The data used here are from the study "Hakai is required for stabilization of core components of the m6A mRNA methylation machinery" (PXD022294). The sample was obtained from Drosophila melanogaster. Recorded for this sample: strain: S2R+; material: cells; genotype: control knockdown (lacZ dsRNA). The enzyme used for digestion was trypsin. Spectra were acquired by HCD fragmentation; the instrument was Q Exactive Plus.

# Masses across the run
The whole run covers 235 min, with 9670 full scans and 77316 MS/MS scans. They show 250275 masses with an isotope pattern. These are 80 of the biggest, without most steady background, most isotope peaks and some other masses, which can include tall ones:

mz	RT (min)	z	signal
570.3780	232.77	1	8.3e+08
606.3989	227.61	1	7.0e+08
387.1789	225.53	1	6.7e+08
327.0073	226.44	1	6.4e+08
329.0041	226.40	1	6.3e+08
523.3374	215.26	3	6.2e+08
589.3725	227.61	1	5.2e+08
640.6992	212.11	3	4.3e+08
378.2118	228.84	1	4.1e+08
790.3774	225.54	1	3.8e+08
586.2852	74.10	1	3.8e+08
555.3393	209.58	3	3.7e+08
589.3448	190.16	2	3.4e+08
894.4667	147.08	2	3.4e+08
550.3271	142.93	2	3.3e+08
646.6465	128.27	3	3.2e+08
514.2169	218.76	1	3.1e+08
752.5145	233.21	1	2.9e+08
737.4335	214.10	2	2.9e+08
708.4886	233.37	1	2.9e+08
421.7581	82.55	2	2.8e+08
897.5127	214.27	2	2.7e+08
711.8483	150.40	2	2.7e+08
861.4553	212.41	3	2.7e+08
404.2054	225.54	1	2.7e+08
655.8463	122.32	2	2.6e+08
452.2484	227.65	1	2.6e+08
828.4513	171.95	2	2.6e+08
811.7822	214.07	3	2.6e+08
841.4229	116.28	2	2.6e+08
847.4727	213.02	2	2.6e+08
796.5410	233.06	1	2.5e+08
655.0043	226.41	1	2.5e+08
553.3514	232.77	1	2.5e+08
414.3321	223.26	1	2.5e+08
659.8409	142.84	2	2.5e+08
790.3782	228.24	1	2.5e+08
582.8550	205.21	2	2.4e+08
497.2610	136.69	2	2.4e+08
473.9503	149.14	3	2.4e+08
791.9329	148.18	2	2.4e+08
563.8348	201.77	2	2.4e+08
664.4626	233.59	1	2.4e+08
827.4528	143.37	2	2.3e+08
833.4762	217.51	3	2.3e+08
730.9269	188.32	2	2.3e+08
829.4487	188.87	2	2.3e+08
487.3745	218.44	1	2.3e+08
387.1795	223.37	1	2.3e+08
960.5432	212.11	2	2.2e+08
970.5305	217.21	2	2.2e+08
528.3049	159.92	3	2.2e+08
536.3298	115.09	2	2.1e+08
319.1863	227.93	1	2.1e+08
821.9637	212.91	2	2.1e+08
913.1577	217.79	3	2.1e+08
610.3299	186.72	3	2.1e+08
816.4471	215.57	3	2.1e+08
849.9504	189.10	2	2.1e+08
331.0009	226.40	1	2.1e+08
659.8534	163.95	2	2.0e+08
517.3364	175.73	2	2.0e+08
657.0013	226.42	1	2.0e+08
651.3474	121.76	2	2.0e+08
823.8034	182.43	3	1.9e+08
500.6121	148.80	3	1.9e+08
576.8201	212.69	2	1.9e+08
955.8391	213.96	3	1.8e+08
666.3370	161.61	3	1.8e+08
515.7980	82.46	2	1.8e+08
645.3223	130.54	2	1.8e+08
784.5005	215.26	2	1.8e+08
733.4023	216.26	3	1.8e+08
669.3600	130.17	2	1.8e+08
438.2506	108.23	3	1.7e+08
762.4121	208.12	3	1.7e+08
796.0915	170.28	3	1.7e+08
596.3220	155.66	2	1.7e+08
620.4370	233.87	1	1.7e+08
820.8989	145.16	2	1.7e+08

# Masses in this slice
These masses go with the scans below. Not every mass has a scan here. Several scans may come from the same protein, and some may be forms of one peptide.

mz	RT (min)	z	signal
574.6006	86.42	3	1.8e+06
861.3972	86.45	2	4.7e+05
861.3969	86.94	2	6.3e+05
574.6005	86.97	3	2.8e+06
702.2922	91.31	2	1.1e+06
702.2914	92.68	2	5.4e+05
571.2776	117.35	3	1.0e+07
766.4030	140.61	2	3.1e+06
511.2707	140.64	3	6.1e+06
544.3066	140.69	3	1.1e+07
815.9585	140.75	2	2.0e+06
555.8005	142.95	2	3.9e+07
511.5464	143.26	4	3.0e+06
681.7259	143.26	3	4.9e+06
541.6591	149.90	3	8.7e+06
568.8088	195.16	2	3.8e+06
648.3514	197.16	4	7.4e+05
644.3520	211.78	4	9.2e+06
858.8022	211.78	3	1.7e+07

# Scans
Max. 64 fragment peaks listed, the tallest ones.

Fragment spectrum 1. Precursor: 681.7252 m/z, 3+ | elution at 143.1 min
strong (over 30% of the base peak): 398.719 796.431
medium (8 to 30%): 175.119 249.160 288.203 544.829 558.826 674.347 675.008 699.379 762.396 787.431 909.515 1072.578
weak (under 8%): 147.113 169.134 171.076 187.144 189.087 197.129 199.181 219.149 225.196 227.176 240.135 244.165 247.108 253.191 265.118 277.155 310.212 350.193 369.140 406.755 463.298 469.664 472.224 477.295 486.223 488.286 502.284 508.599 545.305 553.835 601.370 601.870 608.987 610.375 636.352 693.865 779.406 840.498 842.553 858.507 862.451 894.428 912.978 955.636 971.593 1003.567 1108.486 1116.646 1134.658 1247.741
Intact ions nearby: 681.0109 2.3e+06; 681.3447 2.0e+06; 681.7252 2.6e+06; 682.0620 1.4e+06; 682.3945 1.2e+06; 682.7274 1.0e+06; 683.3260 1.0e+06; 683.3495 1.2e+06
Best candidate: EYKKPVLIYLPPNAELR
Confidence: confident, 99%
Runners-up: none
Marked peaks: 175.119 is y1, 288.203 is y2, 488.286 is y4, 699.379 is y6, 350.193 is y6 2+, 796.431 is y7, 398.719 is y7 2+, 909.515 is y8, 1072.578 is y9, 858.507 is b7, 971.593 is b8, 1134.658 is b9, 1247.741 is b10, 779.406 is y7-NH3, 840.498 is b7-H2O, 477.295 is b8-H2O 2+, 1116.646 is b9-H2O, 558.826 is b9-H2O 2+, 265.118 is a2, 169.134 is PV-CO internal, 197.129 is PV internal, 199.181 is LI-CO internal, 227.176 is LI internal, 249.160 is IY-CO internal, 277.155 is IY internal, 310.212 is PVL internal

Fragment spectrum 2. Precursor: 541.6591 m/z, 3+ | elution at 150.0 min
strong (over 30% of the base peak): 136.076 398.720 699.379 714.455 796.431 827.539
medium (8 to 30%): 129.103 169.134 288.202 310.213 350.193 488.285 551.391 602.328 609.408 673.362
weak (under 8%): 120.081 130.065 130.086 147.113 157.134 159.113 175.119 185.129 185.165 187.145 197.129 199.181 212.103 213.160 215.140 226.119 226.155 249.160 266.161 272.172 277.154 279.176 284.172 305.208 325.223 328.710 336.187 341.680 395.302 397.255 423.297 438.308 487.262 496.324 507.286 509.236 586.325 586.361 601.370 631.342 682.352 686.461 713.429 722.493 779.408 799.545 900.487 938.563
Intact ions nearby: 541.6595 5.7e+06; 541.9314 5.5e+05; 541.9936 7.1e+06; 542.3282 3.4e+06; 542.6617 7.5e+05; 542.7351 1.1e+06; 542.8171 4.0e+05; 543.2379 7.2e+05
Relative to scan 1, the neutral mass is about 420.20 Da lighter. Recurring here: scan 1's y1, y2, y4, y6, y6 2+, y7 and y7 2+. Moved by the same mass: that scan's b7 to 438.308 (b4 here), b8 to 551.391 (b5 here), b9 to 714.455 (b6 here), b10 to 827.539 (b7 here).
Best candidate: KPVLIYLPPNAELR
Confidence: confident, 99%
Runners-up: none
Marked peaks: 175.119 is y1, 288.202 is y2, 488.285 is y4, 602.328 is y5, 699.379 is y6, 350.193 is y6 2+, 796.431 is y7, 398.720 is y7 2+, 226.155 is b2, 325.223 is b3, 438.308 is b4, 551.391 is b5, 714.455 is b6, 827.539 is b7, 682.352 is y6-NH3, 341.680 is y6-NH3 2+, 779.408 is y7-NH3, 686.461 is a6, 799.545 is a7, 169.134 is PV-CO internal, 185.165 is VL-CO internal, 197.129 is PV internal, 212.103 is PN internal, 213.160 is VL internal, 249.160 is IY-CO internal, 277.154 is IY internal, 310.213 is PVL internal, 423.297 is PVLI internal, 509.236 is PPNAE internal, 586.361 is PVLIY internal, 136.076 is imm. Y

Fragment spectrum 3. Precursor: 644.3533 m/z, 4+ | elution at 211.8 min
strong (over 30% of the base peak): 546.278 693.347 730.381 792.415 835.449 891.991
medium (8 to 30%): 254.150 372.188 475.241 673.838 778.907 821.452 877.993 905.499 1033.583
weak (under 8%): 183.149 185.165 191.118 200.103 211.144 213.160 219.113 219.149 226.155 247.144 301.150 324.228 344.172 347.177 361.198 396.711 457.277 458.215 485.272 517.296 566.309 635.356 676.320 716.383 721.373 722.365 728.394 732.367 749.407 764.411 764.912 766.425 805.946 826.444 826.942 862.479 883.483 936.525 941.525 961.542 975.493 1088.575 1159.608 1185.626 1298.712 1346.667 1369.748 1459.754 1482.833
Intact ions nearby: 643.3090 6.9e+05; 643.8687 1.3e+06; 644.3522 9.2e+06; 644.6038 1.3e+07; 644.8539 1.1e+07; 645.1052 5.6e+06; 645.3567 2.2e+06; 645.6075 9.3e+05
Best candidate: TAQAIKDFGREELPLIVFANWR
Confidence: confident, 99%
Runners-up: none
Marked peaks: 361.198 is y2, 475.241 is y3, 546.278 is y4, 693.347 is y5, 347.177 is y5 2+, 792.415 is y6, 396.711 is y6 2+, 905.499 is y7, 301.150 is b3, 372.188 is b4, 485.272 is b5, 728.394 is b7, 1088.575 is b10, 1346.667 is b12, 673.838 is b12 2+, 1459.754 is b13, 730.381 is b13 2+, 778.907 is b14 2+, 835.449 is b15 2+, 891.991 is b16 2+, 941.525 is b17 2+, 344.172 is y2-NH3, 458.215 is y3-NH3, 676.320 is y5-NH3, 721.373 is b13-H2O 2+, 826.444 is b15-H2O 2+, 826.942 is b15-NH3 2+, 883.483 is b16-NH3 2+, 457.277 is a5, 183.149 is LP-CO internal, 185.165 is IV-CO internal, 191.118 is FA-CO internal, 200.103 is AQ internal, 211.144 is LP internal, 213.160 is IV internal, 219.113 is FA internal, 219.149 is VF-CO internal, 247.144 is VF internal, 324.228 is LPL internal

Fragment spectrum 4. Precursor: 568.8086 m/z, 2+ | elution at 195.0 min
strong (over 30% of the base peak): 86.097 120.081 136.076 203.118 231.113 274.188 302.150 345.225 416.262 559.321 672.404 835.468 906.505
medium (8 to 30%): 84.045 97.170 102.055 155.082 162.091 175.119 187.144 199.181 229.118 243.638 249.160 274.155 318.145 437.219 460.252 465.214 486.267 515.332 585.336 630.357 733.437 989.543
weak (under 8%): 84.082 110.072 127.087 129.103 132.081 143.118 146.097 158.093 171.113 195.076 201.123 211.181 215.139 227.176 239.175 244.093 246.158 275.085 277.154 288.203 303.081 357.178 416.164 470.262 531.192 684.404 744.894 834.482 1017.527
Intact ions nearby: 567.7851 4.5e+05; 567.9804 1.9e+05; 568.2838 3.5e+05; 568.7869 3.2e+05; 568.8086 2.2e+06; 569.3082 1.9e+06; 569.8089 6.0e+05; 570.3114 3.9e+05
Best candidate: [Delta:H(2)C(2)]-FGAYIVDGLR
Confidence: possible, 60%
Runners-up: none
Marked peaks: 175.119 is y1, 288.203 is y2, 345.225 is y3, 460.252 is y4, 559.321 is y5, 672.404 is y6, 835.468 is y7, 906.505 is y8, 231.113 is b2, 302.150 is b3, 465.214 is b4, 158.093 is y1-NH3, 146.097 is a1, 203.118 is a2, 274.155 is a3, 437.219 is a4, 143.118 is GL-CO internal, 171.113 is GL internal, 249.160 is YI-CO internal, 277.154 is YI internal, 86.097 is imm. L/I, 120.081 is imm. F, 136.076 is imm. Y

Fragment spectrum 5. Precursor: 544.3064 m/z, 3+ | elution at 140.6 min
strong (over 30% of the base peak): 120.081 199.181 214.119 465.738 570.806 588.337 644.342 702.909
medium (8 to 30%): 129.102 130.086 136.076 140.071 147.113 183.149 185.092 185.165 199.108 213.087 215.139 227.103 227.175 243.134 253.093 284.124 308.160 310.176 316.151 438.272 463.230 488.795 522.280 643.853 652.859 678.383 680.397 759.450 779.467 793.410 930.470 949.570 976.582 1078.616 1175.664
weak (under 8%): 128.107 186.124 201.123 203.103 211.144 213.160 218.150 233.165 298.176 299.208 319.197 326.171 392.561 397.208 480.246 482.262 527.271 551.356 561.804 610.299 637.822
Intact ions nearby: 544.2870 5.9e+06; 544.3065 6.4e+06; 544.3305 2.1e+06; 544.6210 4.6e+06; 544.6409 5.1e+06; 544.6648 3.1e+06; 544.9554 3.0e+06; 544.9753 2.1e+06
Best candidate: GGVLEPEGIVEIKYK
Confidence: confident, 99%
Runners-up: none
Marked peaks: 147.113 is y1, 310.176 is y2, 438.272 is y3, 551.356 is y4, 680.397 is y5, 779.467 is y6, 949.570 is y8, 1078.616 is y9, 1175.664 is y10, 588.337 is y10 2+, 652.859 is y11 2+, 214.119 is b3, 129.102 is y1-H2O, 130.086 is y1-NH3, 643.853 is y11-H2O 2+, 644.342 is y11-NH3 2+, 186.124 is a3, 284.124 is PEG internal, 397.208 is PEGI internal, 136.076 is imm. Y

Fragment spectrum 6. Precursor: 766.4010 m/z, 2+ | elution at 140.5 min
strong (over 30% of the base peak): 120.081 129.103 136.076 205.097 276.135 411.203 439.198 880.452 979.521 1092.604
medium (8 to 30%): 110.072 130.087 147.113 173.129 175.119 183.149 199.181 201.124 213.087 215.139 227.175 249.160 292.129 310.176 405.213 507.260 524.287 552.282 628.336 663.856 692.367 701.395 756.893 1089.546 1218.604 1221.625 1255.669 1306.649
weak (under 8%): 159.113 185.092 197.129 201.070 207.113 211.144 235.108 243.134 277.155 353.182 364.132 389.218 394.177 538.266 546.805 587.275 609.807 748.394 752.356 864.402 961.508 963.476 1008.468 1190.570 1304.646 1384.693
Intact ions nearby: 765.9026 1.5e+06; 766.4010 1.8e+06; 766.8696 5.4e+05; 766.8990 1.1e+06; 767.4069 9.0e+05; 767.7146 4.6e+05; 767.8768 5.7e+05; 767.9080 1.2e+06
Best candidate: FGAYIVDGLREYK picked at isotope +1
Confidence: confident, 99%
Runners-up: none
Marked peaks: 147.113 is y1, 310.176 is y2, 880.452 is y7, 979.521 is y8, 1255.669 is y10, 628.336 is y10 2+, 663.856 is y11 2+, 692.367 is y12 2+, 205.097 is b2, 276.135 is b3, 439.198 is b4, 552.282 is b5, 1221.625 is b11, 1384.693 is b12, 129.103 is y1-H2O, 130.087 is y1-NH3, 748.394 is y6-NH3, 961.508 is y8-H2O, 411.203 is a4, 524.287 is a5, 756.893 is precursor-H2O 2+, 207.113 is AY-CO internal, 235.108 is AY internal, 249.160 is YI-CO internal, 277.155 is YI internal, 292.129 is GAY internal, 405.213 is GAYI internal, 120.081 is imm. F, 136.076 is imm. Y

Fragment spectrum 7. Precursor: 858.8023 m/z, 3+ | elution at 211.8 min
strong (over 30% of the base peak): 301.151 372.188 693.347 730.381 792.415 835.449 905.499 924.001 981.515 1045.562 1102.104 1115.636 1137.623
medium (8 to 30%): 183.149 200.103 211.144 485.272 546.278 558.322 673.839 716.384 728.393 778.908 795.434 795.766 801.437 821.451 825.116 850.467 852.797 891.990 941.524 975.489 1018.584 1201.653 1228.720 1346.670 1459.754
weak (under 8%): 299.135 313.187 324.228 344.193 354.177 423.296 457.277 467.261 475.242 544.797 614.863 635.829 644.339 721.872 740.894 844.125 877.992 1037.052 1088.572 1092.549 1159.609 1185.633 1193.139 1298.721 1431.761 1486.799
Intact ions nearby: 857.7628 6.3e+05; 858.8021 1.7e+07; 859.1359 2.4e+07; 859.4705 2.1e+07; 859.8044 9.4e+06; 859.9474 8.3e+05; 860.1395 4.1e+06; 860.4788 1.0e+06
Same neutral mass as scan 3, at another charge and at about the same time. Recurring here: scan 3's b15 2+, b16 2+, b17 2+, y3, y4, y5, y6 and y7.
Best candidate: TAQAIKDFGREELPLIVFANWR
Confidence: confident, 99%
Runners-up: none
Marked peaks: 475.242 is y3, 546.278 is y4, 693.347 is y5, 792.415 is y6, 905.499 is y7, 1018.584 is y8, 1115.636 is y9, 558.322 is y9 2+, 1228.720 is y10, 614.863 is y10 2+, 1486.799 is y12, 850.467 is y14 2+, 924.001 is y15 2+, 981.515 is y16 2+, 1045.562 is y17 2+, 1102.104 is y18 2+, 1137.623 is y19 2+, 1201.653 is y20 2+, 801.437 is y20 3+, 825.116 is y21 3+, 301.151 is b3, 372.188 is b4, 485.272 is b5, 728.393 is b7, 544.797 is b10 2+, 1346.670 is b12, 673.839 is b12 2+, 1459.754 is b13, 730.381 is b13 2+, 778.908 is b14 2+, 835.449 is b15 2+, 891.990 is b16 2+, 941.524 is b17 2+, 1037.052 is y17-NH3 2+, 1193.139 is y20-NH3 2+, 354.177 is b4-H2O, 467.261 is b5-H2O, 721.872 is b13-NH3 2+, 344.193 is a4, 457.277 is a5, 1431.761 is a13, 852.797 is precursor-H2O 3+, 183.149 is LP-CO internal, 200.103 is AQ internal, 211.144 is LP internal, 313.187 is QAI internal, 324.228 is LPL internal, 423.296 is PLIV internal

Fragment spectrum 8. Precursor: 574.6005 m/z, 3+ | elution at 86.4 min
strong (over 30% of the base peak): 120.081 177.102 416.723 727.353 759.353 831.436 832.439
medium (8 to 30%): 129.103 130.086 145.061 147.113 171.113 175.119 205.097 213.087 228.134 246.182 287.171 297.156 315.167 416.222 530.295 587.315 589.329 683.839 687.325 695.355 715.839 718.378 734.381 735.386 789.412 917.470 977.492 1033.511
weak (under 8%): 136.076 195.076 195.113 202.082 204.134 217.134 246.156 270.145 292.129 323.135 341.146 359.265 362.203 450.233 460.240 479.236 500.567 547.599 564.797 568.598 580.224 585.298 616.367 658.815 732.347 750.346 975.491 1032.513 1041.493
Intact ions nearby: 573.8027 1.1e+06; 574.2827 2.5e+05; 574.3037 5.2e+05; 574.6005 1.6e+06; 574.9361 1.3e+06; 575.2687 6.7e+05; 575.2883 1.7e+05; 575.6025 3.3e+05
Best candidate: GFSGGM[Oxidation]KDM[Oxidation]YEQIVK
Confidence: confident, 99%
Runners-up: none
Marked peaks: 147.113 is y1, 246.182 is y2, 359.265 is y3, 616.367 is y5, 1041.493 is y8, 585.298 is y9 2+, 658.815 is y10 2+, 687.325 is y11 2+, 715.839 is y12 2+, 759.353 is y13 2+, 205.097 is b2, 292.129 is b3, 129.103 is y1-H2O, 130.086 is y1-NH3, 977.492 is y8-CH4SO, 683.839 is y12-CH4SO 2+, 727.353 is y13-CH4SO 2+, 750.346 is y13-H2O 2+, 177.102 is a2, 568.598 is precursor-H2O 3+, 202.082 is SGG internal, 120.081 is imm. F, 136.076 is imm. Y
Probably mixed in: LGGSPFGPAGTGK, charge 2, m/z 573.30; its peaks: 171.113 is b2, 204.134 is y2, 228.134 is b3, 315.167 is b4, 362.203 is y4, 530.295 is y6, 587.315 is y7, 734.381 is y8, 831.436 is y9, 975.491 is y11, 1032.513 is y12

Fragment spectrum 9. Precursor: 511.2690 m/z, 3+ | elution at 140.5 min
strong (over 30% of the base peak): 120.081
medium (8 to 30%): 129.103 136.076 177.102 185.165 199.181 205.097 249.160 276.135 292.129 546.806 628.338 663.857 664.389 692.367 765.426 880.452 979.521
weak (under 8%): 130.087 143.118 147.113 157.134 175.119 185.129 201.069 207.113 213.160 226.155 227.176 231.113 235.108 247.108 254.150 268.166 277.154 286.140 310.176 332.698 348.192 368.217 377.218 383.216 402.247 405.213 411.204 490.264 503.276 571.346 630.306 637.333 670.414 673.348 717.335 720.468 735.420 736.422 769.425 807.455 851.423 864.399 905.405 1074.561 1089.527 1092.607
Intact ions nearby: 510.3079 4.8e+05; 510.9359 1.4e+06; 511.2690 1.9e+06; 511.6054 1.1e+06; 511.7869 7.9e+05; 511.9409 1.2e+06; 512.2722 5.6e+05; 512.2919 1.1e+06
Best candidate: FGAYIVDGLREYK picked at isotope +1
Confidence: confident, 99%
Runners-up: none
Marked peaks: 147.113 is y1, 310.176 is y2, 765.426 is y6, 383.216 is y6 2+, 880.452 is y7, 979.521 is y8, 490.264 is y8 2+, 1092.607 is y9, 628.338 is y10 2+, 663.857 is y11 2+, 692.367 is y12 2+, 205.097 is b2, 276.135 is b3, 129.103 is y1-H2O, 130.087 is y1-NH3, 177.102 is a2, 185.165 is IV-CO internal, 207.113 is AY-CO internal, 213.160 is IV internal, 235.108 is AY internal, 249.160 is YI-CO internal, 277.154 is YI internal, 286.140 is DGL internal, 292.129 is GAY internal, 348.192 is AYI internal, 405.213 is GAYI internal, 120.081 is imm. F, 136.076 is imm. Y

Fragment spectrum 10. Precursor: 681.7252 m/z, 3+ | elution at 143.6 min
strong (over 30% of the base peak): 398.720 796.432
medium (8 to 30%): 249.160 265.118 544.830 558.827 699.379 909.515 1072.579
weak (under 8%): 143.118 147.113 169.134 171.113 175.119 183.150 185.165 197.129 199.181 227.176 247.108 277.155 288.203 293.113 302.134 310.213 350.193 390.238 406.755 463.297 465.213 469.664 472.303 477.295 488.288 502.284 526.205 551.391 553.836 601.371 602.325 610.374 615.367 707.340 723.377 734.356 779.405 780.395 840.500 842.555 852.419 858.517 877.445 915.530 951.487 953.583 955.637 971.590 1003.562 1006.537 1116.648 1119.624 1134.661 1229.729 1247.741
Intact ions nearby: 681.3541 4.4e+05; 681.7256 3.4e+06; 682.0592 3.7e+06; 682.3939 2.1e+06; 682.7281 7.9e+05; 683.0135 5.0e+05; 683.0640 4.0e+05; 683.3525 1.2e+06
Same precursor as scan 1 and at about the same time. The peaks in common include that scan's y2, y4, y6, y6 2+, y7, y7 2+, y8 and y9.
Best candidate: EYKKPVLIYLPPNAELR
Confidence: confident, 99%
Runners-up: none
Marked peaks: 175.119 is y1, 288.203 is y2, 488.288 is y4, 602.325 is y5, 699.379 is y6, 350.193 is y6 2+, 796.432 is y7, 398.720 is y7 2+, 909.515 is y8, 1072.579 is y9, 293.113 is b2, 858.517 is b7, 971.590 is b8, 1134.661 is b9, 1247.741 is b10, 779.405 is y7-NH3, 840.500 is b7-H2O, 953.583 is b8-H2O, 477.295 is b8-H2O 2+, 1116.648 is b9-H2O, 558.827 is b9-H2O 2+, 1229.729 is b10-H2O, 615.367 is b10-H2O 2+, 265.118 is a2, 169.134 is PV-CO internal, 197.129 is PV internal, 199.181 is LI-CO internal, 227.176 is LI internal, 249.160 is IY-CO internal, 277.155 is IY internal, 310.213 is PVL internal, 390.238 is LIY internal

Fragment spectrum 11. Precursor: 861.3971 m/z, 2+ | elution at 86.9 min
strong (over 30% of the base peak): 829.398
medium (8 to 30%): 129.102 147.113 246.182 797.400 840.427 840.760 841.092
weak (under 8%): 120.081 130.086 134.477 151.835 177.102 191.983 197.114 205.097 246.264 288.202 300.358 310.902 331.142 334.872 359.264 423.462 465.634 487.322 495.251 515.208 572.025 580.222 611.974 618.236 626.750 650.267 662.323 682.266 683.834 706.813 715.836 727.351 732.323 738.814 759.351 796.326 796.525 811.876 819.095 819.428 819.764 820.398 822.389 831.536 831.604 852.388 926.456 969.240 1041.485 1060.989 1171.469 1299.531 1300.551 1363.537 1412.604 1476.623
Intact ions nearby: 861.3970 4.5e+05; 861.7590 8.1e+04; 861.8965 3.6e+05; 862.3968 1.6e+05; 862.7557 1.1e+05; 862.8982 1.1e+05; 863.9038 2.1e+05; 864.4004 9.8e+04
The same neutral mass as scan 8, at another charge. Shared peaks include that scan's b2, y1, y2, y3, y8, y12 2+ and y13 2+.
Best candidate: GFSGGM[Oxidation]KDM[Oxidation]YEQIVK
Confidence: confident, 99%
Runners-up: none
Marked peaks: 147.113 is y1, 246.182 is y2, 359.264 is y3, 487.322 is y4, 926.456 is y7, 1041.485 is y8, 715.836 is y12 2+, 759.351 is y13 2+, 205.097 is b2, 796.326 is b8, 618.236 is b11 2+, 1363.537 is b12, 682.266 is b12 2+, 1476.623 is b13, 738.814 is b13 2+, 129.102 is y1-H2O, 130.086 is y1-NH3, 683.834 is y12-CH4SO 2+, 727.351 is y13-CH4SO 2+, 331.142 is b4-H2O, 1171.469 is b11-CH4SO, 1299.531 is b12-CH4SO, 1412.604 is b13-CH4SO, 177.102 is a2, 829.398 is precursor-CH4SO 2+, 852.388 is precursor-H2O 2+, 120.081 is imm. F

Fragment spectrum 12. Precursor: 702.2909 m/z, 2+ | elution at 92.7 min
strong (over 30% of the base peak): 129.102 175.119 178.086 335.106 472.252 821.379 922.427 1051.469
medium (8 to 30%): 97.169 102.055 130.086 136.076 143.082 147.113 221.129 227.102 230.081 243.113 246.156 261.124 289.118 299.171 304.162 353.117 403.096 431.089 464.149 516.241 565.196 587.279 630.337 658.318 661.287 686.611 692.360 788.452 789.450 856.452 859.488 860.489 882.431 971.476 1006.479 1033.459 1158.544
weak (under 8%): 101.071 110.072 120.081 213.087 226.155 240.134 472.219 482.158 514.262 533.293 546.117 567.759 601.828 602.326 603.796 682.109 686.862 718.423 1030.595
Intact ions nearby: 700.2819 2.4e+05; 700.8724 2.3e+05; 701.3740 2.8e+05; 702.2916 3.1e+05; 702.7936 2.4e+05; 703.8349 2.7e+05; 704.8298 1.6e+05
Best candidate: [Acetyl]-YM[Oxidation]ETYADPEAR
Confidence: probable, 85%
Runners-up: none
Marked peaks: 175.119 is y1, 246.156 is y2, 472.252 is y4, 587.279 is y5, 658.318 is y6, 821.379 is y7, 922.427 is y8, 1051.469 is y9, 353.117 is b2, 482.158 is b3, 1033.459 is y9-H2O, 289.118 is b2-CH4SO, 335.106 is b2-H2O, 464.149 is b3-H2O, 565.196 is b4-H2O, 178.086 is a1, 213.087 is DP internal, 227.102 is PE internal, 102.055 is imm. E, 136.076 is imm. Y

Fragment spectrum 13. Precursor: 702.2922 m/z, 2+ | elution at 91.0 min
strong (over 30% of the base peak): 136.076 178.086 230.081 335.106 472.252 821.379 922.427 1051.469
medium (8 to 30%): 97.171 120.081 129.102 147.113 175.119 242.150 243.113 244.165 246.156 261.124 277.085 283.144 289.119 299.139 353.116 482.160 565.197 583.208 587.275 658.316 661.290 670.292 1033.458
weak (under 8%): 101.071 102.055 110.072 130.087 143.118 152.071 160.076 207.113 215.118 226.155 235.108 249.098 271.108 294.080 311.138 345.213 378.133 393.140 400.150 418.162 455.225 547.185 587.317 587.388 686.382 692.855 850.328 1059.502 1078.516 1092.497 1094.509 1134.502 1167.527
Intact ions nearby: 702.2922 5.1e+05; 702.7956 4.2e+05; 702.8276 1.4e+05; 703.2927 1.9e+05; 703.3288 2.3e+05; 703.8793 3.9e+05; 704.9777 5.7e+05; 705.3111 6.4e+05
Same precursor as scan 12, but 2 min earlier. Recurring here: scan 12's y1, y2, y4, y5, y6, y7, y8 and y9.
Best candidate: [Acetyl]-YM[Oxidation]ETYADPEAR
Confidence: probable, 90%
Runners-up: none
Marked peaks: 175.119 is y1, 246.156 is y2, 472.252 is y4, 587.275 is y5, 658.316 is y6, 821.379 is y7, 922.427 is y8, 1051.469 is y9, 353.116 is b2, 482.160 is b3, 583.208 is b4, 455.225 is y4-NH3, 1033.458 is y9-H2O, 1134.502 is y10-CH4SO, 289.119 is b2-CH4SO, 335.106 is b2-H2O, 418.162 is b3-CH4SO, 565.197 is b4-H2O, 178.086 is a1, 670.292 is precursor-CH4SO 2+, 207.113 is YA-CO internal, 235.108 is YA internal, 277.085 is M[Oxidation]E internal, 378.133 is M[Oxidation]ET internal, 102.055 is imm. E, 136.076 is imm. Y

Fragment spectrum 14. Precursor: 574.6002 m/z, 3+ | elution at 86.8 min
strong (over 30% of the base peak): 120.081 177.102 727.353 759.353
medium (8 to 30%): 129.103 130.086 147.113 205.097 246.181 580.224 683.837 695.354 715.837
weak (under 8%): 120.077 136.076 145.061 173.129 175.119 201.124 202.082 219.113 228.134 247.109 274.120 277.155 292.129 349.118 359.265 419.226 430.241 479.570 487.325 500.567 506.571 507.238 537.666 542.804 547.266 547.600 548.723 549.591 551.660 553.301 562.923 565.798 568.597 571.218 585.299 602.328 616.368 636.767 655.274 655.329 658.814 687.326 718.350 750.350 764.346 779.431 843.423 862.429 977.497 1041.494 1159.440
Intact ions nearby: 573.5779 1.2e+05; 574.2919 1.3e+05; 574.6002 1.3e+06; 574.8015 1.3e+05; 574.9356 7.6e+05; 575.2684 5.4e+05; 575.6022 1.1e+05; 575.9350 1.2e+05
The same neutral mass as scan 11, in a different charge state and at about the same time. The peaks in common include that scan's b2, y1, y2, y3, y4, y8, y12 2+ and y13 2+.
Best candidate: GFSGGM[Oxidation]KDM[Oxidation]YEQIVK
Confidence: confident, 99%
Runners-up: none
Marked peaks: 147.113 is y1, 246.181 is y2, 359.265 is y3, 487.325 is y4, 616.368 is y5, 779.431 is y6, 1041.494 is y8, 585.299 is y9 2+, 658.814 is y10 2+, 687.326 is y11 2+, 715.837 is y12 2+, 759.353 is y13 2+, 506.571 is y13 3+, 205.097 is b2, 292.129 is b3, 129.103 is y1-H2O, 130.086 is y1-NH3, 977.497 is y8-CH4SO, 553.301 is y9-CH4SO 2+, 655.329 is y11-CH4SO 2+, 683.837 is y12-CH4SO 2+, 727.353 is y13-CH4SO 2+, 750.350 is y13-H2O 2+, 274.120 is b3-H2O, 177.102 is a2, 568.597 is precursor-H2O 3+, 145.061 is SG internal, 202.082 is SGG internal, 349.118 is SGGM[Oxidation] internal, 120.081 is imm. F, 136.076 is imm. Y

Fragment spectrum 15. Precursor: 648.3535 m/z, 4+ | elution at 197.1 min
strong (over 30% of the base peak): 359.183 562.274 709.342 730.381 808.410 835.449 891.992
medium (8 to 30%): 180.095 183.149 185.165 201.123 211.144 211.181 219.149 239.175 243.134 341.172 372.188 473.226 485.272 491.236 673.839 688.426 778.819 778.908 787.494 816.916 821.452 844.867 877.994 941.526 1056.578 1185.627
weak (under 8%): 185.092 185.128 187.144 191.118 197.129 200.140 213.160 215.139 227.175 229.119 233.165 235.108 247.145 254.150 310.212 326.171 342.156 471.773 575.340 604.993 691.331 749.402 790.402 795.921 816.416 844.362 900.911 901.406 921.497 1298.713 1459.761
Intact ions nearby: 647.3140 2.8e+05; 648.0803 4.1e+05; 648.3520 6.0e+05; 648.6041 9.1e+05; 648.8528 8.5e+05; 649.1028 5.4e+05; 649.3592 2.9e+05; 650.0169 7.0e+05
Best candidate: TAQAIKDFGREELPLIVFANW[Oxidation]R
Confidence: unlikely, 35%
Runners-up: none
Marked peaks: 491.236 is y3, 562.274 is y4, 709.342 is y5, 808.410 is y6, 921.497 is y7, 372.188 is b4, 485.272 is b5, 673.839 is b12 2+, 1459.761 is b13, 730.381 is b13 2+, 778.908 is b14 2+, 835.449 is b15 2+, 891.992 is b16 2+, 941.526 is b17 2+, 359.183 is y2-H2O, 473.226 is y3-H2O, 183.149 is LP-CO internal, 185.128 is AI internal, 185.165 is IV-CO internal, 211.144 is LP internal, 213.160 is IV internal, 215.139 is EL-CO internal, 219.149 is VF-CO internal, 227.175 is LI internal, 243.134 is EL internal, 247.145 is VF internal

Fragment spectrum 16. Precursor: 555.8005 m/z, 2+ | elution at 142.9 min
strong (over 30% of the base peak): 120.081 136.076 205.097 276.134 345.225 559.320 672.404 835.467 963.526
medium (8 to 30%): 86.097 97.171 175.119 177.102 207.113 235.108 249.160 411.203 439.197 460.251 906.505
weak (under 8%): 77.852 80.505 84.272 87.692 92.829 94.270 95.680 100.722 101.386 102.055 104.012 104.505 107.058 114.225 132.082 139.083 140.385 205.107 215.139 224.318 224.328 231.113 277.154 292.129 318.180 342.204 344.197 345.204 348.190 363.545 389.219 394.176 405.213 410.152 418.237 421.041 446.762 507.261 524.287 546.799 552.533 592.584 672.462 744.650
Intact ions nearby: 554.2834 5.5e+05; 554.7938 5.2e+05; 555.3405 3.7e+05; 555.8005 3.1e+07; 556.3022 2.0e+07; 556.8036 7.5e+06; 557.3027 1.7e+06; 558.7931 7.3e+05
Best candidate: FGAYIVDGLR
Confidence: confident, 99%
Runners-up: none
Marked peaks: 175.119 is y1, 345.225 is y3, 460.251 is y4, 559.320 is y5, 672.404 is y6, 835.467 is y7, 418.237 is y7 2+, 906.505 is y8, 963.526 is y9, 205.097 is b2, 276.134 is b3, 439.197 is b4, 177.102 is a2, 411.203 is a4, 546.799 is precursor-H2O 2+, 207.113 is AY-CO internal, 235.108 is AY internal, 249.160 is YI-CO internal, 277.154 is YI internal, 292.129 is GAY internal, 348.190 is AYI internal, 405.213 is GAYI internal, 86.097 is imm. L/I, 120.081 is imm. F, 136.076 is imm. Y

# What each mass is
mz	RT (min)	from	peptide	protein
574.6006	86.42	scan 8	GFSGGM[Oxidation]KDM[Oxidation]YEQIVK	Acc
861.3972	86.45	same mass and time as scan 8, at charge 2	GFSGGM[Oxidation]KDM[Oxidation]YEQIVK	Acc
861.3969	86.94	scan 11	GFSGGM[Oxidation]KDM[Oxidation]YEQIVK	Acc
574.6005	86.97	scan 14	GFSGGM[Oxidation]KDM[Oxidation]YEQIVK	Acc
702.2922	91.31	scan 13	[Acetyl]-YM[Oxidation]ETYADPEAR	Acc
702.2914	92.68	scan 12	[Acetyl]-YM[Oxidation]ETYADPEAR	Acc
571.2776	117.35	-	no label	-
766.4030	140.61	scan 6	FGAYIVDGLREYK picked at isotope +1	Acc
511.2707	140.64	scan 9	FGAYIVDGLREYK picked at isotope +1	Acc
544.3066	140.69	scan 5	GGVLEPEGIVEIKYK	Acc
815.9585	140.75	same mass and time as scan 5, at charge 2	GGVLEPEGIVEIKYK	Acc
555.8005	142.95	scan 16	FGAYIVDGLR	Acc
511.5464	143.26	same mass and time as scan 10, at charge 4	EYKKPVLIYLPPNAELR	Acc
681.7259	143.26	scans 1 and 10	EYKKPVLIYLPPNAELR	Acc
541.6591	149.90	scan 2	KPVLIYLPPNAELR	Acc
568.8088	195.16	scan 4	[Delta:H(2)C(2)]-FGAYIVDGLR (uncertain)	Acc, if the peptide is right
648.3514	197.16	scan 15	TAQAIKDFGREELPLIVFANW[Oxidation]R (only a guess)	Acc, if the peptide is right
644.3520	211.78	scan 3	TAQAIKDFGREELPLIVFANWR	Acc
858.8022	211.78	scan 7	TAQAIKDFGREELPLIVFANWR	Acc

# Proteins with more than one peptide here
- Scans 1, 2, 3, 5, 6, 7, 8, 9, 10, 11, 12, 13, 14 and 16: 8 peptides of Acetyl-CoA carboxylase, isoform A (Acc, A1Z784). These scans cover residues 2157-2220 and 2235-2260 of its 2482 residues. Scans 4 and 15 may belong here too.